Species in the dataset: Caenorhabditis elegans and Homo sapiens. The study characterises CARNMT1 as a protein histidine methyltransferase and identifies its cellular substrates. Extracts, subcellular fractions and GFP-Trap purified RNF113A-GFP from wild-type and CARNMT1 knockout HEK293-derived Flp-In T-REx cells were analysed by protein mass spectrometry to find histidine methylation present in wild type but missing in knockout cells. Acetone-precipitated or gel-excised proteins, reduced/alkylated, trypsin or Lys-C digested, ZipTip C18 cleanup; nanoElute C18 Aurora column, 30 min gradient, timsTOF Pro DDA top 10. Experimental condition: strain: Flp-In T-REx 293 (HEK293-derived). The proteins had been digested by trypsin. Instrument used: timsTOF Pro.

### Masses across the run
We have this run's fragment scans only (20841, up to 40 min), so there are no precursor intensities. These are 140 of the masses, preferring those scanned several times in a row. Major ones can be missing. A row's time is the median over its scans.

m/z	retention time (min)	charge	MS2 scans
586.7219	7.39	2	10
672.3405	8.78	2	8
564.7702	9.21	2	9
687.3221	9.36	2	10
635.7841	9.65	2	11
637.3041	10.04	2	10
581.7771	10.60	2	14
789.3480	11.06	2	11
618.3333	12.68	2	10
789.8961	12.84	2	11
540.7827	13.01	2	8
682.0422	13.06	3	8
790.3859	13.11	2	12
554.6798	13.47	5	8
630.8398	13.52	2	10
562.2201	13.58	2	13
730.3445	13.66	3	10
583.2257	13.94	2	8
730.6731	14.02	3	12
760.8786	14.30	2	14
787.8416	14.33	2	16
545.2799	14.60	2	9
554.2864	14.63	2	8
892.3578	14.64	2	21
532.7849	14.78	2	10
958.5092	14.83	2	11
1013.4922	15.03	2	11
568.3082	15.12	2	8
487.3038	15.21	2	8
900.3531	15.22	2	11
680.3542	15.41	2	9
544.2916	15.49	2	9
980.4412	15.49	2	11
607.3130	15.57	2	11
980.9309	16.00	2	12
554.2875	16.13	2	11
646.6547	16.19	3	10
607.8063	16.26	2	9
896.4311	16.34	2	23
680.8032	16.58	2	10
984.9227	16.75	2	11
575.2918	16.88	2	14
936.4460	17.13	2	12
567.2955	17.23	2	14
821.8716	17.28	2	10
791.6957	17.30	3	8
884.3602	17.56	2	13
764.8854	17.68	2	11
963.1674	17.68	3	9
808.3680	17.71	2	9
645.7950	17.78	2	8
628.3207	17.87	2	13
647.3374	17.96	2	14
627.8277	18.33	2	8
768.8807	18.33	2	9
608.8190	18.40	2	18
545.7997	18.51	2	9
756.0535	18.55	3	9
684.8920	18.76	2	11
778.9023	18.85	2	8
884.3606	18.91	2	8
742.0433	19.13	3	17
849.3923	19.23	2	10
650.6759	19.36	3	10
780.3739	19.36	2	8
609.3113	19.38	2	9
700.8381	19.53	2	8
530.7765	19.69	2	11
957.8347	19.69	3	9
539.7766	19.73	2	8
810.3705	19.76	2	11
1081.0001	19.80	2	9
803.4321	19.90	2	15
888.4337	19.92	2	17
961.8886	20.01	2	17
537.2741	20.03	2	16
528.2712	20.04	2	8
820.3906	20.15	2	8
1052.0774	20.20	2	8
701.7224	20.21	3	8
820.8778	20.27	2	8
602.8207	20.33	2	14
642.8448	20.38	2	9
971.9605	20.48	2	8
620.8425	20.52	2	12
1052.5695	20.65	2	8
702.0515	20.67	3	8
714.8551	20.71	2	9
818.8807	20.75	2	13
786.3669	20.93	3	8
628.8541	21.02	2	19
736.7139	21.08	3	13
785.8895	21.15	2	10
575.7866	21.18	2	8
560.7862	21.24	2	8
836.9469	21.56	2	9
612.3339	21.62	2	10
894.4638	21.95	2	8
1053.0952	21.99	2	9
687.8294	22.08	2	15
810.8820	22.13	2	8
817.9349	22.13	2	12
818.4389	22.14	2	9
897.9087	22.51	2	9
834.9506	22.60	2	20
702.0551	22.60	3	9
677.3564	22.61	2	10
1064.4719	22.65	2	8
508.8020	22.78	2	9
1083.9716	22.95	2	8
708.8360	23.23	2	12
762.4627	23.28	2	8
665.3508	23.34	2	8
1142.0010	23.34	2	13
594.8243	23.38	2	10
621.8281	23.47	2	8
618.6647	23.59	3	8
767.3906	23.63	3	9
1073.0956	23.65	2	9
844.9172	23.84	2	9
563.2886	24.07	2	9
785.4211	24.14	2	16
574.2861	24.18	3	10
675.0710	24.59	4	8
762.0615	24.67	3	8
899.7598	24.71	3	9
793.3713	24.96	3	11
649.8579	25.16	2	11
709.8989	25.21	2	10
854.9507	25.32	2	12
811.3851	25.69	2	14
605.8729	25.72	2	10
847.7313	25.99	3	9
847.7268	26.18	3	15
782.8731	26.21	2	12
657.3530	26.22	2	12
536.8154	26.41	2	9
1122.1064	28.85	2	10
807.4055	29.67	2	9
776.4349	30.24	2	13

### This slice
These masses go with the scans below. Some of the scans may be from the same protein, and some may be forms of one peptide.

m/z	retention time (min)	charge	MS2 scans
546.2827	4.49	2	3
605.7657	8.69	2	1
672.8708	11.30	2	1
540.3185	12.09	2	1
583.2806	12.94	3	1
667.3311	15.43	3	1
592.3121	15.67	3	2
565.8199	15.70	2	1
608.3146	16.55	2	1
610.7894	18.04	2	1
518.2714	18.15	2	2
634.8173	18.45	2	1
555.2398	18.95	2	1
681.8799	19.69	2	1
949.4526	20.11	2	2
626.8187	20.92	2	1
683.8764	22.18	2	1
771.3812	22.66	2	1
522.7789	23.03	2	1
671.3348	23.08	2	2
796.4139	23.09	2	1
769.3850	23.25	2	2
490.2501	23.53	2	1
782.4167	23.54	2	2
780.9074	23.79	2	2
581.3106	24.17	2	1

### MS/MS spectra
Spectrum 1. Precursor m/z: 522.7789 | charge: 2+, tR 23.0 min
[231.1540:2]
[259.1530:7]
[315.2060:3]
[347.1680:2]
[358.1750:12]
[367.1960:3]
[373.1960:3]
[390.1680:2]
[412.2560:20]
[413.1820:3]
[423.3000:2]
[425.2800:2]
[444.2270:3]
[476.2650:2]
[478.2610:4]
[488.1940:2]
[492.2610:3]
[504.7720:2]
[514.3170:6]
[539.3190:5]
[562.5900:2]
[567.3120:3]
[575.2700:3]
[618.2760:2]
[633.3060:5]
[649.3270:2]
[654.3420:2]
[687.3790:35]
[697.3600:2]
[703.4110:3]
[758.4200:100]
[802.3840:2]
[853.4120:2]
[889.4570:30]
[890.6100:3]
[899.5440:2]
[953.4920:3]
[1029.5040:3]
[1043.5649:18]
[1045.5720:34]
Best match: [Acetyl]-LMAFQPAPK
Confidence: 85%
Alternative assignments: -
Protein: Pyrroline-5-carboxylate reductase 2 (PYCR2, Q96C36, Homo sapiens)
Marked peaks:
[231.1540:2] ?
[259.1530:7] ?
[315.2060:3] y3
[347.1680:2] ?
[358.1750:12] b3
[367.1960:3] ?
[373.1960:3] ?
[390.1680:2] ?
[412.2560:20] y4
[413.1820:3] ?
[423.3000:2] ?
[425.2800:2] ?
[444.2270:3] int AFQP
[476.2650:2] ?
[478.2610:4] ?
[488.1940:2] ?
[492.2610:3] ?
[504.7720:2] ?
[514.3170:6] ?
[539.3190:5] ?
[562.5900:2] ?
[567.3120:3] ?
[575.2700:3] ?
[618.2760:2] ?
[633.3060:5] b5
[649.3270:2] ?
[654.3420:2] ?
[687.3790:35] y6
[697.3600:2] ?
[703.4110:3] ?
[758.4200:100] y7
[802.3840:2] ?
[853.4120:2] ?
[889.4570:30] y8
[890.6100:3] ?
[899.5440:2] ?
[953.4920:3] ?
[1029.5040:3] ?
[1043.5649:18] ?
[1045.5720:34] ?

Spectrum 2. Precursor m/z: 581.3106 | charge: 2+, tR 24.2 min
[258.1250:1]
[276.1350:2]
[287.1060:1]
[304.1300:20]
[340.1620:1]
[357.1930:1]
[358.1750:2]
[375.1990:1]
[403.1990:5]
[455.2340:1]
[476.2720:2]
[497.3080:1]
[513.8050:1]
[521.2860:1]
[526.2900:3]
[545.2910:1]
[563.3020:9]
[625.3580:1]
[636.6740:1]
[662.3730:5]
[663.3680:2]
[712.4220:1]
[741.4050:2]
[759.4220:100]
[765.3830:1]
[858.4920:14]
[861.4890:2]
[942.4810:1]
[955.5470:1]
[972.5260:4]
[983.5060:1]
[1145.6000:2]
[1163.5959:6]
Best match: [Acetyl]-FNVPVSLESK
Confidence: 85%
Alternative assignments: -
Protein: SAP domain-containing ribonucleoprotein (SARNP, P82979, Homo sapiens)
Marked peaks:
[258.1250:1] ?
[276.1350:2] a2
[287.1060:1] b2-NH3
[304.1300:20] b2
[340.1620:1] ?
[357.1930:1] ?
[358.1750:2] ?
[375.1990:1] a3
[403.1990:5] b3
[455.2340:1] ?
[476.2720:2] y4
[497.3080:1] ?
[513.8050:1] ?
[521.2860:1] ?
[526.2900:3] int PVSLE
[545.2910:1] y5-H2O
[563.3020:9] y5
[625.3580:1] ?
[636.6740:1] ?
[662.3730:5] y6
[663.3680:2] ?
[712.4220:1] ?
[741.4050:2] y7-H2O
[759.4220:100] y7
[765.3830:1] ?
[858.4920:14] y8
[861.4890:2] ?
[942.4810:1] ?
[955.5470:1] ?
[972.5260:4] y9
[983.5060:1] ?
[1145.6000:2] ?
[1163.5959:6] ?

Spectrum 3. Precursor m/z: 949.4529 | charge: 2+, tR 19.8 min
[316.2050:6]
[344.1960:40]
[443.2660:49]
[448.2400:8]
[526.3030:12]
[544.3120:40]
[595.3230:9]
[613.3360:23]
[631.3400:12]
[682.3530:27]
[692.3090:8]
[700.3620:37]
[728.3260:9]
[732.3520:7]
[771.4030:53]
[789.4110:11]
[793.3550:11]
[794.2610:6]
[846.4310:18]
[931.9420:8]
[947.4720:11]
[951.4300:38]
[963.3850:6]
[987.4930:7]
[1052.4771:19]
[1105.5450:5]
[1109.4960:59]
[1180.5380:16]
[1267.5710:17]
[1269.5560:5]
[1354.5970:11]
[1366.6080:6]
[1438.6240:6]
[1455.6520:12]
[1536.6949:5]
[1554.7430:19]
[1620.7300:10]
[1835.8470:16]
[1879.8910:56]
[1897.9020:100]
Best match: [Delta:H(2)C(2)]-FGIVTSSAGTGTTEDTEAK
Confidence: 90%
Alternative assignments: -
Protein: SAP domain-containing ribonucleoprotein (SARNP, P82979, Homo sapiens)
Marked peaks:
[316.2050:6] a3
[344.1960:40] b3
[443.2660:49] b4
[448.2400:8] y4
[526.3030:12] b5-H2O
[544.3120:40] b5
[595.3230:9] ?
[613.3360:23] b6-H2O
[631.3400:12] b6
[682.3530:27] ?
[692.3090:8] y6
[700.3620:37] b7-H2O
[728.3260:9] y15++
[732.3520:7] ?
[771.4030:53] b8-H2O
[789.4110:11] b8
[793.3550:11] y7
[794.2610:6] ?
[846.4310:18] b9
[931.9420:8] ?
[947.4720:11] b10
[951.4300:38] y9
[963.3850:6] ?
[987.4930:7] ?
[1052.4771:19] y10
[1105.5450:5] b12
[1109.4960:59] y11
[1180.5380:16] y12
[1267.5710:17] y13
[1269.5560:5] ?
[1354.5970:11] y14
[1366.6080:6] ?
[1438.6240:6] y15-NH3
[1455.6520:12] y15
[1536.6949:5] y16-H2O
[1554.7430:19] y16
[1620.7300:10] ?
[1835.8470:16] ?
[1879.8910:56] ?
[1897.9020:100] p

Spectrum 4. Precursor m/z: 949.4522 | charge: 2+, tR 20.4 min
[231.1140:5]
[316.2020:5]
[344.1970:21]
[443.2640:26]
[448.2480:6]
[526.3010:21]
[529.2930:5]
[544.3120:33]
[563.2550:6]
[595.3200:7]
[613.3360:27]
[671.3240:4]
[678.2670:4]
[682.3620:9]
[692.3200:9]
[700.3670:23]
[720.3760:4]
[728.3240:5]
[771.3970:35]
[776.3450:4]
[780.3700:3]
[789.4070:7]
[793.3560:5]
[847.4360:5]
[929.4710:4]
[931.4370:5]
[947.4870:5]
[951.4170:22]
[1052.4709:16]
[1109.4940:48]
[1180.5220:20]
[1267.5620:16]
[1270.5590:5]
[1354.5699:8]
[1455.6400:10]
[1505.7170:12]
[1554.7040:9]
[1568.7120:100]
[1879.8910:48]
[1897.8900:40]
Same precursor as scan 3. The peaks in common include that scan's y9, y10, y11, y12, y13, y14, y15 and y15++.
Best match: [Delta:H(2)C(2)]-FGIVTSSAGTGTTEDTEAK
Confidence: 75%
Alternative assignments: -
Protein: SAP domain-containing ribonucleoprotein (SARNP, P82979, Homo sapiens), if the peptide is right
Marked peaks:
[231.1140:5] b2
[316.2020:5] a3
[344.1970:21] b3
[443.2640:26] b4
[448.2480:6] y4
[526.3010:21] b5-H2O
[529.2930:5] ?
[544.3120:33] b5
[563.2550:6] ?
[595.3200:7] ?
[613.3360:27] b6-H2O
[671.3240:4] ?
[678.2670:4] ?
[682.3620:9] ?
[692.3200:9] y6
[700.3670:23] b7-H2O
[720.3760:4] ?
[728.3240:5] y15++
[771.3970:35] b8-H2O
[776.3450:4] ?
[780.3700:3] ?
[789.4070:7] b8
[793.3560:5] y7
[847.4360:5] ?
[929.4710:4] b10-H2O
[931.4370:5] ?
[947.4870:5] b10
[951.4170:22] y9
[1052.4709:16] y10
[1109.4940:48] y11
[1180.5220:20] y12
[1267.5620:16] y13
[1270.5590:5] ?
[1354.5699:8] y14
[1455.6400:10] y15
[1505.7170:12] ?
[1554.7040:9] y16
[1568.7120:100] ?
[1879.8910:48] ?
[1897.8900:40] p

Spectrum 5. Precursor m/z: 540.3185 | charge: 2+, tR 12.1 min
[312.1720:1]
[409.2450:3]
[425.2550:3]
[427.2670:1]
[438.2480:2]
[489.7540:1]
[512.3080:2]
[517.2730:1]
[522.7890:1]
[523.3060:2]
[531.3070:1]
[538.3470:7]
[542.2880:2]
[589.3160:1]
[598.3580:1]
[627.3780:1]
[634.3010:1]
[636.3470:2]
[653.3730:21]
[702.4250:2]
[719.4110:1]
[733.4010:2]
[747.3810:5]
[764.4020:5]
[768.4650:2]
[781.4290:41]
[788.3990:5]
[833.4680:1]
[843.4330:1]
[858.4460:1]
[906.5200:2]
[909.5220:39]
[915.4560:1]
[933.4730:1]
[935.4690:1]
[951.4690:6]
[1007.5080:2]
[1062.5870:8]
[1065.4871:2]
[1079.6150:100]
Best match: GIKQDLIHR
Confidence: 99%
Alternative assignments: -
Protein: SAP domain-containing ribonucleoprotein (SARNP, P82979, Homo sapiens)
Marked peaks:
[312.1720:1] y2
[409.2450:3] ?
[425.2550:3] y3
[427.2670:1] b4
[438.2480:2] ?
[489.7540:1] ?
[512.3080:2] ?
[517.2730:1] ?
[522.7890:1] ?
[523.3060:2] ?
[531.3070:1] p-H2O++
[538.3470:7] y4
[542.2880:2] b5
[589.3160:1] ?
[598.3580:1] ?
[627.3780:1] ?
[634.3010:1] ?
[636.3470:2] y5-NH3
[653.3730:21] y5
[702.4250:2] ?
[719.4110:1] ?
[733.4010:2] ?
[747.3810:5] ?
[764.4020:5] y6-NH3
[768.4650:2] b7
[781.4290:41] y6
[788.3990:5] ?
[833.4680:1] ?
[843.4330:1] ?
[858.4460:1] ?
[906.5200:2] ?
[909.5220:39] y7
[915.4560:1] ?
[933.4730:1] ?
[935.4690:1] ?
[951.4690:6] ?
[1007.5080:2] ?
[1062.5870:8] ?
[1065.4871:2] ?
[1079.6150:100] ?

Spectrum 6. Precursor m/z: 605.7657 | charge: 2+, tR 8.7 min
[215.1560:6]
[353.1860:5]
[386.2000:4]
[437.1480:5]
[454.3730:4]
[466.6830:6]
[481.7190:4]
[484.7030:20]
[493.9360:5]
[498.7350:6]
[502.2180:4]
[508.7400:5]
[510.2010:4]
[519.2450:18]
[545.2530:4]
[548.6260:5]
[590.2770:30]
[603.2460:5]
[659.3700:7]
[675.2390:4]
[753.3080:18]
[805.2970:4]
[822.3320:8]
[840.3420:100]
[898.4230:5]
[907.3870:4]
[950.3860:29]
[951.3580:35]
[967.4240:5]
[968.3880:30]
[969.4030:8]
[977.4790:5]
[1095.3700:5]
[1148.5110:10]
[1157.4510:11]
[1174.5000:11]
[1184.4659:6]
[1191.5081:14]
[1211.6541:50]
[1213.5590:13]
Best match: ELQSM[Dioxidation]ADQEK
Confidence: 90%
Alternative assignments: -
Protein: Pyrroline-5-carboxylate reductase 2 (PYCR2, Q96C36, Homo sapiens)
Marked peaks:
[215.1560:6] ?
[353.1860:5] b3-H2O
[386.2000:4] y3-H2O
[437.1480:5] ?
[454.3730:4] ?
[466.6830:6] ?
[481.7190:4] ?
[484.7030:20] y8++
[493.9360:5] ?
[498.7350:6] ?
[502.2180:4] y4-NH3
[508.7400:5] ?
[510.2010:4] ?
[519.2450:18] y4
[545.2530:4] ?
[548.6260:5] ?
[590.2770:30] y5
[603.2460:5] b5-H2O
[659.3700:7] ?
[675.2390:4] ?
[753.3080:18] y6
[805.2970:4] ?
[822.3320:8] y7-H2O
[840.3420:100] y7
[898.4230:5] ?
[907.3870:4] ?
[950.3860:29] y8-H2O
[951.3580:35] ?
[967.4240:5] ?
[968.3880:30] y8
[969.4030:8] ?
[977.4790:5] ?
[1095.3700:5] ?
[1148.5110:10] ?
[1157.4510:11] ?
[1174.5000:11] ?
[1184.4659:6] ?
[1191.5081:14] ?
[1211.6541:50] ?
[1213.5590:13] ?

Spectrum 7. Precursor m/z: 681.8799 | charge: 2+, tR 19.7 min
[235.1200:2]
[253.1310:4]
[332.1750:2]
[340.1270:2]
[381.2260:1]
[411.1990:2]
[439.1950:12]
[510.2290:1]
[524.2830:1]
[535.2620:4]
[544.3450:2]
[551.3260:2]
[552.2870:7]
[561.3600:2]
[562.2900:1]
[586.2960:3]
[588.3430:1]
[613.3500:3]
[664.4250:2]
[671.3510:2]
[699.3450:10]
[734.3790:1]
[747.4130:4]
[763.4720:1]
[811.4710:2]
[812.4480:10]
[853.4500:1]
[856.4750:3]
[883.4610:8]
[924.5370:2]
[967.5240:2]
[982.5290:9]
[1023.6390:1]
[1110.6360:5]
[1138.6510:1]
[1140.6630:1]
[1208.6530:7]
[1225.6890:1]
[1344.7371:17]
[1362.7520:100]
Best match: HSDVLFLAVKPH
Confidence: 99%
Alternative assignments: -
Protein: Pyrroline-5-carboxylate reductase 2 (PYCR2, Q96C36, Homo sapiens) (or a close relative)
Marked peaks:
[235.1200:2] y2-H2O
[253.1310:4] y2
[332.1750:2] ?
[340.1270:2] b3
[381.2260:1] y3
[411.1990:2] a4
[439.1950:12] b4
[510.2290:1] ?
[524.2830:1] a5
[535.2620:4] ?
[544.3450:2] ?
[551.3260:2] y5
[552.2870:7] b5
[561.3600:2] ?
[562.2900:1] ?
[586.2960:3] ?
[588.3430:1] ?
[613.3500:3] y11++
[664.4250:2] y6
[671.3510:2] a6
[699.3450:10] b6
[734.3790:1] ?
[747.4130:4] ?
[763.4720:1] ?
[811.4710:2] y7
[812.4480:10] ?
[853.4500:1] ?
[856.4750:3] ?
[883.4610:8] b8
[924.5370:2] ?
[967.5240:2] ?
[982.5290:9] b9
[1023.6390:1] y9
[1110.6360:5] b10
[1138.6510:1] y10
[1140.6630:1] ?
[1208.6530:7] y11-NH3
[1225.6890:1] y11
[1344.7371:17] ?
[1362.7520:100] p

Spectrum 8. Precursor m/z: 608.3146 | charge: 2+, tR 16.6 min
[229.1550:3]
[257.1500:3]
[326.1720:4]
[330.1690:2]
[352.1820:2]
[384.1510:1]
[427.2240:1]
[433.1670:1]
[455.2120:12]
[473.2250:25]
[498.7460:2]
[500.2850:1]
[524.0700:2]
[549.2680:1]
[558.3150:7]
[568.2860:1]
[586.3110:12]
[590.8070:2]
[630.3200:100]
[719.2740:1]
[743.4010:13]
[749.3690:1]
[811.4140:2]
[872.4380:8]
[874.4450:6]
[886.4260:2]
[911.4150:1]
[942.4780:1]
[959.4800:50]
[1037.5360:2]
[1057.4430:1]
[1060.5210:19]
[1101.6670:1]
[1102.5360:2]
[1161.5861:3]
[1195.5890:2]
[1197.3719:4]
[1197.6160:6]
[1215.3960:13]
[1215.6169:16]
Best match: [Acetyl]-ITSEIPQTER
Confidence: 85%
Alternative assignments: -
Protein: SAP domain-containing ribonucleoprotein (SARNP, P82979, Homo sapiens)
Marked peaks:
[229.1550:3] a2
[257.1500:3] b2
[326.1720:4] b3-H2O
[330.1690:2] ?
[352.1820:2] ?
[384.1510:1] ?
[427.2240:1] ?
[433.1670:1] ?
[455.2120:12] b4-H2O
[473.2250:25] b4
[498.7460:2] ?
[500.2850:1] ?
[524.0700:2] ?
[549.2680:1] ?
[558.3150:7] a5
[568.2860:1] ?
[586.3110:12] b5
[590.8070:2] ?
[630.3200:100] y5
[719.2740:1] ?
[743.4010:13] y6
[749.3690:1] ?
[811.4140:2] b7
[872.4380:8] y7
[874.4450:6] ?
[886.4260:2] ?
[911.4150:1] ?
[942.4780:1] ?
[959.4800:50] y8
[1037.5360:2] ?
[1057.4430:1] ?
[1060.5210:19] y9
[1101.6670:1] ?
[1102.5360:2] ?
[1161.5861:3] ?
[1195.5890:2] ?
[1197.3719:4] ?
[1197.6160:6] ?
[1215.3960:13] ?
[1215.6169:16] p

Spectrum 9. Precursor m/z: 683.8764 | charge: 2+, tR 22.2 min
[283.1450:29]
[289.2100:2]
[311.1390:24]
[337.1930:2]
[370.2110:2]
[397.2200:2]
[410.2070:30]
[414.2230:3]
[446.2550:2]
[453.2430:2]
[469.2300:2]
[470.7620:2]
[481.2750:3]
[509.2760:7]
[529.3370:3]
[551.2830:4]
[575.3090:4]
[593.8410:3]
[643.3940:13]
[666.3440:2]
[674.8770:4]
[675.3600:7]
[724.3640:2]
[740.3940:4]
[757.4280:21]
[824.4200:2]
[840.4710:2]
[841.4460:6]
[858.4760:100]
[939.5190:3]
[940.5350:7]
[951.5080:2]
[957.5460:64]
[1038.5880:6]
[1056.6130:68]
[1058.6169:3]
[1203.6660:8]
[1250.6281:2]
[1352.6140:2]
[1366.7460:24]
Best match: YFVVTNNQLLR
Confidence: 99%
Alternative assignments: -
Protein: Protein mono-ADP-ribosyltransferase PARP16 (PARP16, Q8N5Y8, Homo sapiens)
Marked peaks:
[283.1450:29] a2
[289.2100:2] ?
[311.1390:24] b2
[337.1930:2] ?
[370.2110:2] ?
[397.2200:2] ?
[410.2070:30] b3
[414.2230:3] ?
[446.2550:2] ?
[453.2430:2] ?
[469.2300:2] ?
[470.7620:2] y8-NH3++
[481.2750:3] ?
[509.2760:7] b4
[529.3370:3] y4
[551.2830:4] ?
[575.3090:4] ?
[593.8410:3] ?
[643.3940:13] y5
[666.3440:2] ?
[674.8770:4] p-H2O++
[675.3600:7] p-NH3++
[724.3640:2] b6
[740.3940:4] y6-NH3
[757.4280:21] y6
[824.4200:2] ?
[840.4710:2] y7-H2O
[841.4460:6] y7-NH3
[858.4760:100] y7
[939.5190:3] ?
[940.5350:7] ?
[951.5080:2] ?
[957.5460:64] y8
[1038.5880:6] ?
[1056.6130:68] y9
[1058.6169:3] ?
[1203.6660:8] ?
[1250.6281:2] ?
[1352.6140:2] ?
[1366.7460:24] p

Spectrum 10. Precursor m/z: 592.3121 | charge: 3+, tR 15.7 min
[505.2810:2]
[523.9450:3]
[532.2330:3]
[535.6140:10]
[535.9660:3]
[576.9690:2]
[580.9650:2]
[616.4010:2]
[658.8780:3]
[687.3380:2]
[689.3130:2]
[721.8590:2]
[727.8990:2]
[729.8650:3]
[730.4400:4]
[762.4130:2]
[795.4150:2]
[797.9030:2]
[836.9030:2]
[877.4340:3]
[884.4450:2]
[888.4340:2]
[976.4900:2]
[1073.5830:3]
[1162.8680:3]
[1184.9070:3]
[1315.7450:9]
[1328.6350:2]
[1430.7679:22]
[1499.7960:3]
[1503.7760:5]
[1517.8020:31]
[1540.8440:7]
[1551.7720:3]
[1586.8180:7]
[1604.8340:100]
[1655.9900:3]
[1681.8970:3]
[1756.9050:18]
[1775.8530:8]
Best match: GLSSDNKPM[Oxidation]VNLDKLK
Confidence: 90%
Alternative assignments: -
Protein: SAP domain-containing ribonucleoprotein (SARNP, P82979, Homo sapiens)
Marked peaks:
[505.2810:2] ?
[523.9450:3] ?
[532.2330:3] ?
[535.6140:10] y14+++
[535.9660:3] ?
[576.9690:2] ?
[580.9650:2] ?
[616.4010:2] y5
[658.8780:3] ?
[687.3380:2] ?
[689.3130:2] ?
[721.8590:2] ?
[727.8990:2] ?
[729.8650:3] ?
[730.4400:4] y6
[762.4130:2] ?
[795.4150:2] ?
[797.9030:2] ?
[836.9030:2] ?
[877.4340:3] ?
[884.4450:2] ?
[888.4340:2] ?
[976.4900:2] ?
[1073.5830:3] y9
[1162.8680:3] ?
[1184.9070:3] ?
[1315.7450:9] y11
[1328.6350:2] ?
[1430.7679:22] y12
[1499.7960:3] y13-H2O
[1503.7760:5] ?
[1517.8020:31] y13
[1540.8440:7] y14-CH4SO
[1551.7720:3] ?
[1586.8180:7] y14-H2O
[1604.8340:100] y14
[1655.9900:3] ?
[1681.8970:3] ?
[1756.9050:18] ?
[1775.8530:8] ?

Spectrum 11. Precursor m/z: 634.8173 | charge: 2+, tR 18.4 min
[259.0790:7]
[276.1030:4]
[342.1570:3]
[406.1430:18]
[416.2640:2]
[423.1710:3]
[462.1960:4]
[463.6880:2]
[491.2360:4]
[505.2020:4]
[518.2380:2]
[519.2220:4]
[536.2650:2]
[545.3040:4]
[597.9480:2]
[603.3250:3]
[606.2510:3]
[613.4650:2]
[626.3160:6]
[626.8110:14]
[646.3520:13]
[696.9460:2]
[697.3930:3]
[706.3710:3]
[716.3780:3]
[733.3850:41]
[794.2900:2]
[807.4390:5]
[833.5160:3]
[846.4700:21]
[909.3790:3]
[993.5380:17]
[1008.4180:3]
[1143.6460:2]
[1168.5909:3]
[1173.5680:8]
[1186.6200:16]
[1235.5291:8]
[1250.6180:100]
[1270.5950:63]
Best match: QM[Oxidation]FLSTELQR
Confidence: 99%
Alternative assignments: -
Protein: Transcription elongation factor, mitochondrial (TEFM, Q96QE5, Homo sapiens)
Marked peaks:
[259.0790:7] ?
[276.1030:4] b2
[342.1570:3] ?
[406.1430:18] b3-NH3
[416.2640:2] y3
[423.1710:3] b3
[462.1960:4] ?
[463.6880:2] ?
[491.2360:4] ?
[505.2020:4] ?
[518.2380:2] ?
[519.2220:4] ?
[536.2650:2] ?
[545.3040:4] y4
[597.9480:2] ?
[603.3250:3] ?
[606.2510:3] ?
[613.4650:2] ?
[626.3160:6] ?
[626.8110:14] ?
[646.3520:13] y5
[696.9460:2] ?
[697.3930:3] ?
[706.3710:3] ?
[716.3780:3] ?
[733.3850:41] y6
[794.2900:2] ?
[807.4390:5] ?
[833.5160:3] ?
[846.4700:21] y7
[909.3790:3] ?
[993.5380:17] y8
[1008.4180:3] ?
[1143.6460:2] ?
[1168.5909:3] ?
[1173.5680:8] ?
[1186.6200:16] ?
[1235.5291:8] ?
[1250.6180:100] ?
[1270.5950:63] ?

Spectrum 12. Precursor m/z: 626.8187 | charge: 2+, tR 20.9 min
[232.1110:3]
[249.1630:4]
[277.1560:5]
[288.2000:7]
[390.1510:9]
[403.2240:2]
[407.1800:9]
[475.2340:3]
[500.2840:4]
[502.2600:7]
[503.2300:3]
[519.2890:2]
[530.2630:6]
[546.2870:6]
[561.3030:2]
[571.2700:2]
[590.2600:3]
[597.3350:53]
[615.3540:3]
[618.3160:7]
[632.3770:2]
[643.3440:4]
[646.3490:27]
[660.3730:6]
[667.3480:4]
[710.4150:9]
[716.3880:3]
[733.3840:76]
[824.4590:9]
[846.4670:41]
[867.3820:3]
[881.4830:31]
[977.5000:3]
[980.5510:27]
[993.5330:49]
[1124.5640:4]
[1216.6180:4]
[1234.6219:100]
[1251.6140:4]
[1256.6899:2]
Compared with scan 11, this peptide measures about 16.00 Da lighter. Recurring here: scan 11's y5, y6, y7 and y8. Moved by the same mass: scan 11's b3 to 407.18.
Best match: QMFLSTELQR
Confidence: 99%
Alternative assignments: -
Protein: Transcription elongation factor, mitochondrial (TEFM, Q96QE5, Homo sapiens)
Marked peaks:
[232.1110:3] a2
[249.1630:4] ?
[277.1560:5] ?
[288.2000:7] ?
[390.1510:9] b3-NH3
[403.2240:2] ?
[407.1800:9] b3
[475.2340:3] ?
[500.2840:4] ?
[502.2600:7] ?
[503.2300:3] b4-NH3
[519.2890:2] ?
[530.2630:6] ?
[546.2870:6] ?
[561.3030:2] ?
[571.2700:2] ?
[590.2600:3] b5-NH3
[597.3350:53] ?
[615.3540:3] ?
[618.3160:7] p-NH3++
[632.3770:2] ?
[643.3440:4] ?
[646.3490:27] y5
[660.3730:6] ?
[667.3480:4] ?
[710.4150:9] ?
[716.3880:3] ?
[733.3840:76] y6
[824.4590:9] ?
[846.4670:41] y7
[867.3820:3] ?
[881.4830:31] ?
[977.5000:3] ?
[980.5510:27] ?
[993.5330:49] y8
[1124.5640:4] y9
[1216.6180:4] ?
[1234.6219:100] ?
[1251.6140:4] ?
[1256.6899:2] ?

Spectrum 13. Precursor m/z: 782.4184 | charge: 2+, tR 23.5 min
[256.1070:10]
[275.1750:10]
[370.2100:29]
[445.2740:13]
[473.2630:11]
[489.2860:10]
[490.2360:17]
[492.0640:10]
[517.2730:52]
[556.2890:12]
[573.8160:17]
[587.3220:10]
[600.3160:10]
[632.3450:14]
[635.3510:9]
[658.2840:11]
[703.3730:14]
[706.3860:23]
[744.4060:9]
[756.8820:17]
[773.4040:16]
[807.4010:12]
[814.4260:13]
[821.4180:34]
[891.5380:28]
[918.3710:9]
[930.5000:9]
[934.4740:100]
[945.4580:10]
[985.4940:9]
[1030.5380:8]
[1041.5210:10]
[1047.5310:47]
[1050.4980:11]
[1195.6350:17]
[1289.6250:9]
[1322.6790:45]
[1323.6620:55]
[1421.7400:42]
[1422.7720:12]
Best match: AAVQFLNNAW[Trp->Kynurenin]GIQK
Confidence: 90%
Alternative assignments: -
Protein: U3 small nucleolar RNA-associated protein NOL7 (NOL7, Q9UMY1, Homo sapiens)
Marked peaks:
[256.1070:10] ?
[275.1750:10] y2
[370.2100:29] b4
[445.2740:13] y4
[473.2630:11] ?
[489.2860:10] ?
[490.2360:17] ?
[492.0640:10] ?
[517.2730:52] b5
[556.2890:12] ?
[573.8160:17] ?
[587.3220:10] ?
[600.3160:10] ?
[632.3450:14] ?
[635.3510:9] y5
[658.2840:11] ?
[703.3730:14] ?
[706.3860:23] y6
[744.4060:9] b7
[756.8820:17] ?
[773.4040:16] p-H2O++
[807.4010:12] ?
[814.4260:13] ?
[821.4180:34] ?
[891.5380:28] ?
[918.3710:9] ?
[930.5000:9] ?
[934.4740:100] y8
[945.4580:10] ?
[985.4940:9] ?
[1030.5380:8] y9-NH3
[1041.5210:10] ?
[1047.5310:47] ?
[1050.4980:11] ?
[1195.6350:17] ?
[1289.6250:9] ?
[1322.6790:45] y11
[1323.6620:55] ?
[1421.7400:42] y12
[1422.7720:12] ?

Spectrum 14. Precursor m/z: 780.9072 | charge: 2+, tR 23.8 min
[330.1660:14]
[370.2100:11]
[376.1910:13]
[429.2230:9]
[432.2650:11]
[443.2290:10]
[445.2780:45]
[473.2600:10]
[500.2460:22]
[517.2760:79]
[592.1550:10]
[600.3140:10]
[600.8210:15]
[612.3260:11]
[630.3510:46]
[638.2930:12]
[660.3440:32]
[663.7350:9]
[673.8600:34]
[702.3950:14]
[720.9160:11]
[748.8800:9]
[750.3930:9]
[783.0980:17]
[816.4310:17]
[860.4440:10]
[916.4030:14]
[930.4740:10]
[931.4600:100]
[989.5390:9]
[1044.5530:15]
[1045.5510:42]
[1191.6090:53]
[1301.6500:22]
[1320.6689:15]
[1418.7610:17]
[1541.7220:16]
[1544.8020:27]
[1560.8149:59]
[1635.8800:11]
Relative to scan 13, this peptide measures about 3.02 Da lighter. Recurring here: that scan's b4, b5 and y4. Moved by the same mass: scan 13's y8 to 931.46.
Best match: AAVQFLN[Deamidated]NAWGIQK
Confidence: 90%
Alternative assignments: AAVQFLNN[Deamidated]AWGIQK (5%)
Same sequence; the site is what is uncertain.
Protein: U3 small nucleolar RNA-associated protein NOL7 (NOL7, Q9UMY1, Homo sapiens)
Marked peaks under the best match:
[330.1660:14] ?
[370.2100:11] b4
[376.1910:13] ?
[429.2230:9] ?
[432.2650:11] ?
[443.2290:10] ?
[445.2780:45] y4
[473.2600:10] ?
[500.2460:22] b5-NH3
[517.2760:79] b5
[592.1550:10] ?
[600.3140:10] ?
[600.8210:15] ?
[612.3260:11] ?
[630.3510:46] b6
[638.2930:12] ?
[660.3440:32] y11++
[663.7350:9] ?
[673.8600:34] ?
[702.3950:14] y6
[720.9160:11] ?
[748.8800:9] ?
[750.3930:9] ?
[783.0980:17] ?
[816.4310:17] y7
[860.4440:10] ?
[916.4030:14] ?
[930.4740:10] b9
[931.4600:100] y8
[989.5390:9] ?
[1044.5530:15] y9
[1045.5510:42] ?
[1191.6090:53] y10
[1301.6500:22] ?
[1320.6689:15] ?
[1418.7610:17] y12
[1541.7220:16] ?
[1544.8020:27] ?
[1560.8149:59] p
[1635.8800:11] ?

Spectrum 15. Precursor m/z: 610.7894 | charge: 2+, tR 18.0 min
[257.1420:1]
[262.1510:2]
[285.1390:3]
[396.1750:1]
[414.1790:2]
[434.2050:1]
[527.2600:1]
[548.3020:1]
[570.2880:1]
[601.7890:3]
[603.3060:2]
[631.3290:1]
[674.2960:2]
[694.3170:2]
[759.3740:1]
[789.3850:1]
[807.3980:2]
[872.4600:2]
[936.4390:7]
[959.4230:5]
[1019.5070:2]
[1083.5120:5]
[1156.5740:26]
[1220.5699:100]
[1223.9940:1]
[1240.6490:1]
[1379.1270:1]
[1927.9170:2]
Best match: HFELM[Oxidation]IGDSR
Confidence: 99%
Alternative assignments: -
Protein: Transcription elongation factor, mitochondrial (TEFM, Q96QE5, Homo sapiens)
Marked peaks:
[257.1420:1] a2
[262.1510:2] y2
[285.1390:3] b2
[396.1750:1] ?
[414.1790:2] b3
[434.2050:1] y4
[527.2600:1] b4
[548.3020:1] ?
[570.2880:1] ?
[601.7890:3] p-H2O++
[603.3060:2] ?
[631.3290:1] ?
[674.2960:2] b5
[694.3170:2] y6
[759.3740:1] ?
[789.3850:1] y7-H2O
[807.3980:2] y7
[872.4600:2] ?
[936.4390:7] y8
[959.4230:5] b8
[1019.5070:2] y9-CH4SO
[1083.5120:5] y9
[1156.5740:26] ?
[1220.5699:100] p
[1223.9940:1] ?
[1240.6490:1] ?
[1379.1270:1] ?
[1927.9170:2] ?

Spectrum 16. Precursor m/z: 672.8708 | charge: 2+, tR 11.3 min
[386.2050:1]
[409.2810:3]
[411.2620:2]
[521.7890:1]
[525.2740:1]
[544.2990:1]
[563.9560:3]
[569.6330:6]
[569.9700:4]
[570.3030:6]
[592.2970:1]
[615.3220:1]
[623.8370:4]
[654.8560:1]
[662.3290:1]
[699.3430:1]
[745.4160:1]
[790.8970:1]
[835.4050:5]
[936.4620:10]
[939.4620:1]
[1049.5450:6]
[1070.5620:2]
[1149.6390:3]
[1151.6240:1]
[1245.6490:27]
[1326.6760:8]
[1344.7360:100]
Best match: VPVITSSKEEQK
Confidence: 90%
Alternative assignments: -
Protein: BTB/POZ domain-containing adapter for CUL3-mediated RhoA degradation protein 3 (KCTD10, Q9H3F6, Homo sapiens)
Marked peaks:
[386.2050:1] y3-H2O
[409.2810:3] b4
[411.2620:2] ?
[521.7890:1] ?
[525.2740:1] y9++
[544.2990:1] ?
[563.9560:3] ?
[569.6330:6] ?
[569.9700:4] ?
[570.3030:6] ?
[592.2970:1] ?
[615.3220:1] ?
[623.8370:4] ?
[654.8560:1] ?
[662.3290:1] ?
[699.3430:1] ?
[745.4160:1] ?
[790.8970:1] ?
[835.4050:5] y7
[936.4620:10] y8
[939.4620:1] ?
[1049.5450:6] y9
[1070.5620:2] b10
[1149.6390:3] ?
[1151.6240:1] ?
[1245.6490:27] y11
[1326.6760:8] ?
[1344.7360:100] p

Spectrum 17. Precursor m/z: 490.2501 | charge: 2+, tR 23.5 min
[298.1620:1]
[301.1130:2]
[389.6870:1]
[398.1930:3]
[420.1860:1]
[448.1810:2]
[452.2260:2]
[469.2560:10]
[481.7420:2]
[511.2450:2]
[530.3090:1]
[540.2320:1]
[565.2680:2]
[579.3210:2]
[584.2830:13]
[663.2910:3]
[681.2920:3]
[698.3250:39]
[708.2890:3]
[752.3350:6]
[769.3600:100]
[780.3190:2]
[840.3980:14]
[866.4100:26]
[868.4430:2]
Best match: [Delta:H(2)C(2)]-LAANDFFR
Confidence: 85%
Alternative assignments: -
Protein: Mitochondrial glutamate carrier 1 (SLC25A22, Q9H936, Homo sapiens) (or a close relative)
Marked peaks:
[298.1620:1] ?
[301.1130:2] int AND
[389.6870:1] ?
[398.1930:3] ?
[420.1860:1] ?
[448.1810:2] int ANDF
[452.2260:2] y3-NH3
[469.2560:10] y3
[481.7420:2] p-NH3++
[511.2450:2] b5
[530.3090:1] ?
[540.2320:1] ?
[565.2680:2] ?
[579.3210:2] ?
[584.2830:13] y4
[663.2910:3] ?
[681.2920:3] y5-NH3
[698.3250:39] y5
[708.2890:3] ?
[752.3350:6] y6-NH3
[769.3600:100] y6
[780.3190:2] ?
[840.3980:14] y7
[866.4100:26] ?
[868.4430:2] ?

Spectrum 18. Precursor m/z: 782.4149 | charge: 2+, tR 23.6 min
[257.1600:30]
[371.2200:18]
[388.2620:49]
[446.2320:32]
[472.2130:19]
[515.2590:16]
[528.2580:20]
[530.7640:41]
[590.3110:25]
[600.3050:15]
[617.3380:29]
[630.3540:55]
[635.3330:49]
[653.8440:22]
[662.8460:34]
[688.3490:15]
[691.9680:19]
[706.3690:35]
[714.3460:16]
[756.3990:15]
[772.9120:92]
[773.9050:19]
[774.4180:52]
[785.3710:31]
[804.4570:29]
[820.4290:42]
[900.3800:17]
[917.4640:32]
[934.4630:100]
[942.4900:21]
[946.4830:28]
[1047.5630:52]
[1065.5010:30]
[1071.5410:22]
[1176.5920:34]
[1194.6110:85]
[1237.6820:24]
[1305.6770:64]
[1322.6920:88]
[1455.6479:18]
Best match: AAVQFLNNAW[Trp->Kynurenin]GIQK
Confidence: 35%
Alternative assignments: -
Protein: U3 small nucleolar RNA-associated protein NOL7 (NOL7, Q9UMY1, Homo sapiens), if the peptide is right
Marked peaks:
[257.1600:30] y2-H2O
[371.2200:18] ?
[388.2620:49] y3
[446.2320:32] ?
[472.2130:19] ?
[515.2590:16] ?
[528.2580:20] ?
[530.7640:41] ?
[590.3110:25] ?
[600.3050:15] ?
[617.3380:29] ?
[630.3540:55] b6
[635.3330:49] ?
[653.8440:22] ?
[662.8460:34] ?
[688.3490:15] ?
[691.9680:19] ?
[706.3690:35] ?
[714.3460:16] ?
[756.3990:15] ?
[772.9120:92] ?
[773.9050:19] p-NH3++
[774.4180:52] ?
[785.3710:31] ?
[804.4570:29] ?
[820.4290:42] y7
[900.3800:17] ?
[917.4640:32] y8-NH3
[934.4630:100] y8
[942.4900:21] ?
[946.4830:28] ?
[1047.5630:52] y9
[1065.5010:30] ?
[1071.5410:22] ?
[1176.5920:34] b11
[1194.6110:85] y10
[1237.6820:24] ?
[1305.6770:64] y11-NH3
[1322.6920:88] y11
[1455.6479:18] ?

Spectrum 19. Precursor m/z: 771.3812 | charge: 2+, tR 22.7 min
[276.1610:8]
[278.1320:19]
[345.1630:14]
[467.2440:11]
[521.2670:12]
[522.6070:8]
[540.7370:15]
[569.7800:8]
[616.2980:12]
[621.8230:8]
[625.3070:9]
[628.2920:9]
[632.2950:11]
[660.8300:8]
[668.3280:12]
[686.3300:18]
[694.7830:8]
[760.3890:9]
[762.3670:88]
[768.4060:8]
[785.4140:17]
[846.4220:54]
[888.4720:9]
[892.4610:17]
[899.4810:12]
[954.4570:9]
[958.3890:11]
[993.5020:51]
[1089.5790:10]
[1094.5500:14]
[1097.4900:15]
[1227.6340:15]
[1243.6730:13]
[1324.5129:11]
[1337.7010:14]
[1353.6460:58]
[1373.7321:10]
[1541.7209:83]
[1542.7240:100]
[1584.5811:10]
Best match: AVSW[Trp->Kynurenin]TFSEENVIR
Confidence: 40%
Alternative assignments: -
Protein: Thioredoxin-related transmembrane protein 2 (TMX2, Q9Y320, Homo sapiens), if the peptide is right
Marked peaks:
[276.1610:8] ?
[278.1320:19] ?
[345.1630:14] ?
[467.2440:11] ?
[521.2670:12] ?
[522.6070:8] ?
[540.7370:15] ?
[569.7800:8] ?
[616.2980:12] ?
[621.8230:8] ?
[625.3070:9] ?
[628.2920:9] ?
[632.2950:11] ?
[660.8300:8] ?
[668.3280:12] ?
[686.3300:18] y11++
[694.7830:8] ?
[760.3890:9] ?
[762.3670:88] p-H2O++
[768.4060:8] ?
[785.4140:17] ?
[846.4220:54] y7
[888.4720:9] ?
[892.4610:17] ?
[899.4810:12] ?
[954.4570:9] ?
[958.3890:11] ?
[993.5020:51] y8
[1089.5790:10] ?
[1094.5500:14] y9
[1097.4900:15] ?
[1227.6340:15] ?
[1243.6730:13] ?
[1324.5129:11] ?
[1337.7010:14] ?
[1353.6460:58] y11-H2O
[1373.7321:10] ?
[1541.7209:83] ?
[1542.7240:100] ?
[1584.5811:10] ?

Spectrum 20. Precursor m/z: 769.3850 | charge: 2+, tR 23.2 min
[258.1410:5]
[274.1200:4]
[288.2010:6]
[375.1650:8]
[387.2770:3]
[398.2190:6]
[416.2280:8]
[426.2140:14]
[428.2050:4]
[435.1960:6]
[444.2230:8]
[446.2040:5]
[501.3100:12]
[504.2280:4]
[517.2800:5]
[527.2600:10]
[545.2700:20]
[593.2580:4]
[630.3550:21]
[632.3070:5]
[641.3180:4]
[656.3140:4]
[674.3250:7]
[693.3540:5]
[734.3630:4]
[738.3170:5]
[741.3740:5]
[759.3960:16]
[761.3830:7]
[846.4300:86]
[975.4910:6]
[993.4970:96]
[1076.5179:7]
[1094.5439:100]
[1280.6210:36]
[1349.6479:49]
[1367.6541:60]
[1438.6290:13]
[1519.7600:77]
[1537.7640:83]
Best match: AVSWTFSEENVIR
Confidence: 99%
Alternative assignments: -
Protein: Thioredoxin-related transmembrane protein 2 (TMX2, Q9Y320, Homo sapiens)
Marked peaks:
[258.1410:5] b3
[274.1200:4] int SW
[288.2010:6] y2
[375.1650:8] int SWT
[387.2770:3] ?
[398.2190:6] ?
[416.2280:8] a4
[426.2140:14] b4-H2O
[428.2050:4] ?
[435.1960:6] ?
[444.2230:8] b4
[446.2040:5] ?
[501.3100:12] y4
[504.2280:4] ?
[517.2800:5] ?
[527.2600:10] b5-H2O
[545.2700:20] b5
[593.2580:4] ?
[630.3550:21] y5
[632.3070:5] y10-NH3++
[641.3180:4] ?
[656.3140:4] ?
[674.3250:7] b6-H2O
[693.3540:5] ?
[734.3630:4] ?
[738.3170:5] ?
[741.3740:5] ?
[759.3960:16] y6
[761.3830:7] ?
[846.4300:86] y7
[975.4910:6] y8-H2O
[993.4970:96] y8
[1076.5179:7] ?
[1094.5439:100] y9
[1280.6210:36] y10
[1349.6479:49] y11-H2O
[1367.6541:60] y11
[1438.6290:13] ?
[1519.7600:77] ?
[1537.7640:83] p

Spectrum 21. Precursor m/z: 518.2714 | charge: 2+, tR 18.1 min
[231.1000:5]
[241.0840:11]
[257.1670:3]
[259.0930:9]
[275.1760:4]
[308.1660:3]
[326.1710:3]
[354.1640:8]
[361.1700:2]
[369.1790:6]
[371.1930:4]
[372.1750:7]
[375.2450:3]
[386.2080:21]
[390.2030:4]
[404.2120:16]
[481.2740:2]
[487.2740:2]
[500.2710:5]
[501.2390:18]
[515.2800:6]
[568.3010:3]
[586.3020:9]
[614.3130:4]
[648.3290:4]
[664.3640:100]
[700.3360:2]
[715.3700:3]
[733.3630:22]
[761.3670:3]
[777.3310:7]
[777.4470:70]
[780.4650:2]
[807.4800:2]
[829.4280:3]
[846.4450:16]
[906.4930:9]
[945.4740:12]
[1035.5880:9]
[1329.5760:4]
Best match: EELFIEQK
Confidence: 99%
Alternative assignments: -
Protein: U3 small nucleolar RNA-associated protein NOL7 (NOL7, Q9UMY1, Homo sapiens)
Marked peaks:
[231.1000:5] a2
[241.0840:11] b2-H2O
[257.1670:3] ?
[259.0930:9] b2
[275.1760:4] ?
[308.1660:3] ?
[326.1710:3] ?
[354.1640:8] b3-H2O
[361.1700:2] ?
[369.1790:6] ?
[371.1930:4] int IEQ
[372.1750:7] b3
[375.2450:3] ?
[386.2080:21] ?
[390.2030:4] int ELF
[404.2120:16] y3
[481.2740:2] ?
[487.2740:2] ?
[500.2710:5] y4-NH3
[501.2390:18] ?
[515.2800:6] ?
[568.3010:3] ?
[586.3020:9] ?
[614.3130:4] b5-H2O
[648.3290:4] ?
[664.3640:100] y5
[700.3360:2] ?
[715.3700:3] ?
[733.3630:22] ?
[761.3670:3] b6
[777.3310:7] ?
[777.4470:70] y6
[780.4650:2] ?
[807.4800:2] ?
[829.4280:3] ?
[846.4450:16] ?
[906.4930:9] y7
[945.4740:12] ?
[1035.5880:9] ?
[1329.5760:4] ?

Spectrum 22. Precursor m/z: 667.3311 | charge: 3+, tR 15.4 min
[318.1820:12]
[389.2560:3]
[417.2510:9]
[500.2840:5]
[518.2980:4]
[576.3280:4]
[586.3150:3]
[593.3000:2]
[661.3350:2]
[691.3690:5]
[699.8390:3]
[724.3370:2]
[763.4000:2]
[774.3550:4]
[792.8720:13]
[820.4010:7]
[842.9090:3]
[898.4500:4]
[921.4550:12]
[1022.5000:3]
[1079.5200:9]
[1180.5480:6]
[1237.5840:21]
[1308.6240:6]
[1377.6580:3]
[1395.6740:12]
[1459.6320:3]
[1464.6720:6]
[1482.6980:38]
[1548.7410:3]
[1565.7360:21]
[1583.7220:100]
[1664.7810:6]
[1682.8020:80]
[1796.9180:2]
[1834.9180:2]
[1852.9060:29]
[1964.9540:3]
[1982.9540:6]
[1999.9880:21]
Best match: FGIVTSSAGTGTTEDTEAKK
Confidence: 99%
Alternative assignments: -
Protein: SAP domain-containing ribonucleoprotein (SARNP, P82979, Homo sapiens)
Marked peaks:
[318.1820:12] b3
[389.2560:3] a4
[417.2510:9] b4
[500.2840:5] b5-H2O
[518.2980:4] b5
[576.3280:4] y5
[586.3150:3] ?
[593.3000:2] ?
[661.3350:2] p-H2O+++
[691.3690:5] y6
[699.8390:3] ?
[724.3370:2] ?
[763.4000:2] b8
[774.3550:4] ?
[792.8720:13] ?
[820.4010:7] y7
[842.9090:3] ?
[898.4500:4] y18++
[921.4550:12] b10
[1022.5000:3] y9
[1079.5200:9] b12
[1180.5480:6] y11
[1237.5840:21] y12
[1308.6240:6] y13
[1377.6580:3] y14-H2O
[1395.6740:12] y14
[1459.6320:3] ?
[1464.6720:6] y15-H2O
[1482.6980:38] y15
[1548.7410:3] ?
[1565.7360:21] y16-H2O
[1583.7220:100] y16
[1664.7810:6] y17-H2O
[1682.8020:80] y17
[1796.9180:2] ?
[1834.9180:2] y19-H2O
[1852.9060:29] y19
[1964.9540:3] ?
[1982.9540:6] ?
[1999.9880:21] p

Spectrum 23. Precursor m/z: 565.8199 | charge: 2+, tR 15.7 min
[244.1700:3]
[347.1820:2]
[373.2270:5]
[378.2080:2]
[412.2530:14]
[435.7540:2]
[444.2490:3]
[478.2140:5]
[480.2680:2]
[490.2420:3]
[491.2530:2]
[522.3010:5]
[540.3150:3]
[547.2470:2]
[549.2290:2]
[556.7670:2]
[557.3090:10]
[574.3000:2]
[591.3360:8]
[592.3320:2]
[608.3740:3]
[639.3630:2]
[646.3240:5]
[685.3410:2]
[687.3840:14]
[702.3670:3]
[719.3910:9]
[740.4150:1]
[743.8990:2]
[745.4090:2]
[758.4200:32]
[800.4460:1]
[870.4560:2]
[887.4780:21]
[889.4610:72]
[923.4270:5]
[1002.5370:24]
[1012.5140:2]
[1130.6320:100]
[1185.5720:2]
Against scan 1, this peptide measures about 86.08 Da heavier. The peaks in common include scan 1's y4, y6, y7 and y8. Shifted by that mass: that scan's b5 to 719.39 (b6 here).
Best match: KLMAFQPAPK
Confidence: 99%
Alternative assignments: -
Protein: Pyrroline-5-carboxylate reductase 2 (PYCR2, Q96C36, Homo sapiens)
Marked peaks:
[244.1700:3] y2
[347.1820:2] ?
[373.2270:5] b3
[378.2080:2] ?
[412.2530:14] y4
[435.7540:2] ?
[444.2490:3] b8++
[478.2140:5] int MAFQ
[480.2680:2] ?
[490.2420:3] ?
[491.2530:2] ?
[522.3010:5] ?
[540.3150:3] y5
[547.2470:2] ?
[549.2290:2] ?
[556.7670:2] ?
[557.3090:10] p-NH3++
[574.3000:2] b5-NH3
[591.3360:8] b5
[592.3320:2] ?
[608.3740:3] ?
[639.3630:2] ?
[646.3240:5] ?
[685.3410:2] ?
[687.3840:14] y6
[702.3670:3] b6-NH3
[719.3910:9] b6
[740.4150:1] ?
[743.8990:2] ?
[745.4090:2] ?
[758.4200:32] y7
[800.4460:1] ?
[870.4560:2] b8-NH3
[887.4780:21] b8
[889.4610:72] y8
[923.4270:5] ?
[1002.5370:24] y9
[1012.5140:2] ?
[1130.6320:100] ?
[1185.5720:2] ?

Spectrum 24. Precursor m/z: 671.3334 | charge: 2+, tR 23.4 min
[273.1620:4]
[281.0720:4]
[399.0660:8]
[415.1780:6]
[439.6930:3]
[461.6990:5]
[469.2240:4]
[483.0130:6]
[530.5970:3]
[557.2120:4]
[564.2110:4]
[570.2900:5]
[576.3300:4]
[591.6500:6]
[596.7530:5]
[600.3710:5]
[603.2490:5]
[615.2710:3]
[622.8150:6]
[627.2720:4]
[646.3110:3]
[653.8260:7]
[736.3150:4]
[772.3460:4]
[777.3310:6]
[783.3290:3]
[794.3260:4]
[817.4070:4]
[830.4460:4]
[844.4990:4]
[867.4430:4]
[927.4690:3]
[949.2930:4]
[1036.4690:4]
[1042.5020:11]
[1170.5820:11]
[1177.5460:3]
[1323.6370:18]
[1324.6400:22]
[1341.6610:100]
Best match: [Acetyl]-EKDLEDLFYK
Confidence: 40%
Alternative assignments: -
Protein: Serine/arginine-rich splicing factor 9 (SRSF9, Q13242, Homo sapiens), if the peptide is right
Marked peaks:
[273.1620:4] ?
[281.0720:4] ?
[399.0660:8] ?
[415.1780:6] b3
[439.6930:3] ?
[461.6990:5] ?
[469.2240:4] ?
[483.0130:6] ?
[530.5970:3] ?
[557.2120:4] ?
[564.2110:4] ?
[570.2900:5] ?
[576.3300:4] ?
[591.6500:6] ?
[596.7530:5] ?
[600.3710:5] ?
[603.2490:5] ?
[615.2710:3] ?
[622.8150:6] ?
[627.2720:4] ?
[646.3110:3] ?
[653.8260:7] ?
[736.3150:4] ?
[772.3460:4] b6
[777.3310:6] ?
[783.3290:3] ?
[794.3260:4] ?
[817.4070:4] ?
[830.4460:4] ?
[844.4990:4] ?
[867.4430:4] ?
[927.4690:3] y7
[949.2930:4] ?
[1036.4690:4] ?
[1042.5020:11] y8
[1170.5820:11] y9
[1177.5460:3] b9-H2O
[1323.6370:18] ?
[1324.6400:22] ?
[1341.6610:100] ?

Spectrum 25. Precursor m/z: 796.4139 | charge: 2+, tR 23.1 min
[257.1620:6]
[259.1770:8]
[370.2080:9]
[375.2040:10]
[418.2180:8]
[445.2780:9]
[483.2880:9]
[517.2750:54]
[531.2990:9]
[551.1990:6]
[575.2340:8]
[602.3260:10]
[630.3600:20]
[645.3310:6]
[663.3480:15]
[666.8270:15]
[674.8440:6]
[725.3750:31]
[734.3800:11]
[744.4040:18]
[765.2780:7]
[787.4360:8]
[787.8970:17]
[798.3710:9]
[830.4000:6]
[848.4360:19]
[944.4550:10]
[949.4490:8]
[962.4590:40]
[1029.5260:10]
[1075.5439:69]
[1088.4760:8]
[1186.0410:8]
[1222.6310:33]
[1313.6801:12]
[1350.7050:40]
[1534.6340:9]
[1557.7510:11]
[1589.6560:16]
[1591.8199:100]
Relative to scan 13, this peptide measures about 27.99 Da heavier. Recurring here: that scan's b4, b5, b7 and y4. Shifted by that mass: scan 13's y5 to 663.35, y6 to 734.38, y8 to 962.46.
Best match: AAVQFLNNAW[Dioxidation]GIQK
Confidence: 90%
Alternative assignments: -
Protein: U3 small nucleolar RNA-associated protein NOL7 (NOL7, Q9UMY1, Homo sapiens)
Marked peaks:
[257.1620:6] y2-H2O
[259.1770:8] ?
[370.2080:9] b4
[375.2040:10] int VQF
[418.2180:8] ?
[445.2780:9] y4
[483.2880:9] ?
[517.2750:54] b5
[531.2990:9] ?
[551.1990:6] ?
[575.2340:8] ?
[602.3260:10] ?
[630.3600:20] b6
[645.3310:6] ?
[663.3480:15] y5
[666.8270:15] ?
[674.8440:6] ?
[725.3750:31] y12++
[734.3800:11] y6
[744.4040:18] b7
[765.2780:7] ?
[787.4360:8] ?
[787.8970:17] p-NH3++
[798.3710:9] ?
[830.4000:6] ?
[848.4360:19] y7
[944.4550:10] ?
[949.4490:8] ?
[962.4590:40] y8
[1029.5260:10] ?
[1075.5439:69] y9
[1088.4760:8] ?
[1186.0410:8] ?
[1222.6310:33] y10
[1313.6801:12] ?
[1350.7050:40] y11
[1534.6340:9] ?
[1557.7510:11] ?
[1589.6560:16] ?
[1591.8199:100] p

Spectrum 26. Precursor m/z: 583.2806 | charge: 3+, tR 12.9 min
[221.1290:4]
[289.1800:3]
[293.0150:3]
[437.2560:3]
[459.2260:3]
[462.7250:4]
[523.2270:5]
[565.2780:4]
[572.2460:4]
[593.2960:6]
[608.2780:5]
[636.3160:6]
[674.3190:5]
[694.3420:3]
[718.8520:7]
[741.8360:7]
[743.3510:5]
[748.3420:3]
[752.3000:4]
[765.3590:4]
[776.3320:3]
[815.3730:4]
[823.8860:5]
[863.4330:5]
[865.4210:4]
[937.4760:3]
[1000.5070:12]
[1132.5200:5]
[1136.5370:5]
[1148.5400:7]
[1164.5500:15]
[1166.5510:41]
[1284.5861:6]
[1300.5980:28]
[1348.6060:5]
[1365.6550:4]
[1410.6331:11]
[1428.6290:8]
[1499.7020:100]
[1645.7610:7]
Best match: TFAQDGQHQVLSM[Oxidation]NR
Confidence: 99%
Alternative assignments: -
Protein: Transcription elongation factor, mitochondrial (TEFM, Q96QE5, Homo sapiens)
Marked peaks:
[221.1290:4] a2
[289.1800:3] ?
[293.0150:3] ?
[437.2560:3] ?
[459.2260:3] ?
[462.7250:4] ?
[523.2270:5] y4
[565.2780:4] ?
[572.2460:4] ?
[593.2960:6] y10++
[608.2780:5] ?
[636.3160:6] y5
[674.3190:5] ?
[694.3420:3] ?
[718.8520:7] ?
[741.8360:7] y13-NH3++
[743.3510:5] ?
[748.3420:3] ?
[752.3000:4] ?
[765.3590:4] ?
[776.3320:3] ?
[815.3730:4] y14-NH3++
[823.8860:5] y14++
[863.4330:5] y7
[865.4210:4] ?
[937.4760:3] ?
[1000.5070:12] y8
[1132.5200:5] ?
[1136.5370:5] ?
[1148.5400:7] ?
[1164.5500:15] ?
[1166.5510:41] ?
[1284.5861:6] ?
[1300.5980:28] y11
[1348.6060:5] ?
[1365.6550:4] ?
[1410.6331:11] y12-H2O
[1428.6290:8] ?
[1499.7020:100] y13
[1645.7610:7] ?

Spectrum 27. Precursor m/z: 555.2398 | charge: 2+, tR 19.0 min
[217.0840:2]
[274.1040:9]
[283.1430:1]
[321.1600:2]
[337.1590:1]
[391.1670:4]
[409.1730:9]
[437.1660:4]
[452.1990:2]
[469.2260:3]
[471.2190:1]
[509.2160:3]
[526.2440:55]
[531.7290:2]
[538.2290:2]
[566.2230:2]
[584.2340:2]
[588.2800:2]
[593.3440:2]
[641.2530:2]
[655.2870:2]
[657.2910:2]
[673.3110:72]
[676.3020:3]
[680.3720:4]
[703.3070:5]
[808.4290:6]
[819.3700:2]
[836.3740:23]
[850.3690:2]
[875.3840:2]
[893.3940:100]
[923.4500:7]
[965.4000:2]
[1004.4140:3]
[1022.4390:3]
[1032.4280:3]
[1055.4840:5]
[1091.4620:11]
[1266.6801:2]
Best match: SEGYFGMYR
Confidence: 99%
Alternative assignments: -
Protein: Mitochondrial glutamate carrier 1 (SLC25A22, Q9H936, Homo sapiens)
Marked peaks:
[217.0840:2] b2
[274.1040:9] b3
[283.1430:1] ?
[321.1600:2] ?
[337.1590:1] y5++
[391.1670:4] ?
[409.1730:9] a4
[437.1660:4] b4
[452.1990:2] y3-NH3
[469.2260:3] y3
[471.2190:1] ?
[509.2160:3] y4-NH3
[526.2440:55] y4
[531.7290:2] ?
[538.2290:2] ?
[566.2230:2] b5-H2O
[584.2340:2] b5
[588.2800:2] ?
[593.3440:2] ?
[641.2530:2] b6
[655.2870:2] ?
[657.2910:2] ?
[673.3110:72] y5
[676.3020:3] ?
[680.3720:4] ?
[703.3070:5] ?
[808.4290:6] ?
[819.3700:2] ?
[836.3740:23] y6
[850.3690:2] ?
[875.3840:2] ?
[893.3940:100] y7
[923.4500:7] ?
[965.4000:2] ?
[1004.4140:3] ?
[1022.4390:3] y8
[1032.4280:3] ?
[1055.4840:5] ?
[1091.4620:11] ?
[1266.6801:2] ?
Probably mixed in: WDQSTFIGR/2 at m/z 555.27, with 593.34: y5, 680.37: y6, 808.43: y7, 923.45: y8

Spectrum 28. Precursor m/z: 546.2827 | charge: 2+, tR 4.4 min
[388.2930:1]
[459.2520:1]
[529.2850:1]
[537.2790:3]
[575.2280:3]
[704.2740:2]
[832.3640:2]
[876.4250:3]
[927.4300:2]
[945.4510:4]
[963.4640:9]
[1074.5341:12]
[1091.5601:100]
Best match: KSEDDEKLK
Confidence: 99%
Alternative assignments: -
Protein: SAP domain-containing ribonucleoprotein (SARNP, P82979, Homo sapiens)
Marked peaks:
[388.2930:1] y3
[459.2520:1] ?
[529.2850:1] ?
[537.2790:3] p-H2O++
[575.2280:3] b5
[704.2740:2] b6
[832.3640:2] b7
[876.4250:3] y7
[927.4300:2] b8-H2O
[945.4510:4] b8
[963.4640:9] y8
[1074.5341:12] ?
[1091.5601:100] p

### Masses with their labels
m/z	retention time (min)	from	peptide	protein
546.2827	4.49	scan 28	KSEDDEKLK	SARNP
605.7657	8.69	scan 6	ELQSM[Dioxidation]ADQEK	PYCR2
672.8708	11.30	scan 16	VPVITSSKEEQK	KCTD10
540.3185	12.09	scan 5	GIKQDLIHR	SARNP
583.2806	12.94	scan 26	TFAQDGQHQVLSM[Oxidation]NR	TEFM
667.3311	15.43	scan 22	FGIVTSSAGTGTTEDTEAKK	SARNP
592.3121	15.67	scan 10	GLSSDNKPM[Oxidation]VNLDKLK	SARNP
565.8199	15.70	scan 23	KLMAFQPAPK	PYCR2
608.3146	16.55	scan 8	[Acetyl]-ITSEIPQTER	SARNP
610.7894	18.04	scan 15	HFELM[Oxidation]IGDSR	TEFM
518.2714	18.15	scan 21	EELFIEQK	NOL7
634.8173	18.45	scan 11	QM[Oxidation]FLSTELQR	TEFM
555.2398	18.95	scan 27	SEGYFGMYR	SLC25A22
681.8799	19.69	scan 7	HSDVLFLAVKPH	PYCR2 (or a close relative)
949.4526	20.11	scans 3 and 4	[Delta:H(2)C(2)]-FGIVTSSAGTGTTEDTEAK	SARNP
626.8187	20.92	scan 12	QMFLSTELQR	TEFM
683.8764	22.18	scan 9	YFVVTNNQLLR	PARP16
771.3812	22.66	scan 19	AVSW[Trp->Kynurenin]TFSEENVIR (only a guess)	TMX2, if the peptide is right
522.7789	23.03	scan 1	[Acetyl]-LMAFQPAPK	PYCR2
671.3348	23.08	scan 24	[Acetyl]-EKDLEDLFYK (only a guess)	SRSF9, if the peptide is right
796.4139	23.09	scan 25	AAVQFLNNAW[Dioxidation]GIQK	NOL7
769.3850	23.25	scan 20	AVSWTFSEENVIR	TMX2
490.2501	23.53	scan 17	[Delta:H(2)C(2)]-LAANDFFR	SLC25A22 (or a close relative)
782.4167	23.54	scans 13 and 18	AAVQFLNNAW[Trp->Kynurenin]GIQK	NOL7
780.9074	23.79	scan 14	AAVQFLN[Deamidated]NAWGIQK (site uncertain)	NOL7
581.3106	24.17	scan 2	[Acetyl]-FNVPVSLESK	SARNP

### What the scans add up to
- Scans 1, 6, 7 and 23: 4 peptides of Pyrroline-5-carboxylate reductase 2 (PYCR2, Q96C36, Homo sapiens). These scans cover residues 62-73, 107-116 and 267-276 of its 320 residues. 1 of the peptides could also come from a close relative.
- Scans 2, 3, 5, 8, 10, 22 and 28: 7 peptides of SAP domain-containing ribonucleoprotein (SARNP, P82979, Homo sapiens). These scans cover residues 29-37, 93-102, 110-119, 136-151, 167-175 and 181-200 of its 210 residues. Scan 4 may belong here too.
- Scans 11, 12, 15 and 26: 3 peptides of Transcription elongation factor, mitochondrial (TEFM, Q96QE5, Homo sapiens). These scans cover residues 264-278, 284-293 and 327-336 of its 360 residues.
- Scans 13, 14, 21 and 25: 2 peptides of U3 small nucleolar RNA-associated protein NOL7 (NOL7, Q9UMY1, Homo sapiens). These scans cover residues 102-109 and 224-237 of its 257 residues. Scan 18 may belong here too.
- Scans 17 and 27: 2 peptides of Mitochondrial glutamate carrier 1 (SLC25A22, Q9H936, Homo sapiens). These scans cover residues 59-67 and 84-91 of its 323 residues. 1 of the peptides could also come from a close relative.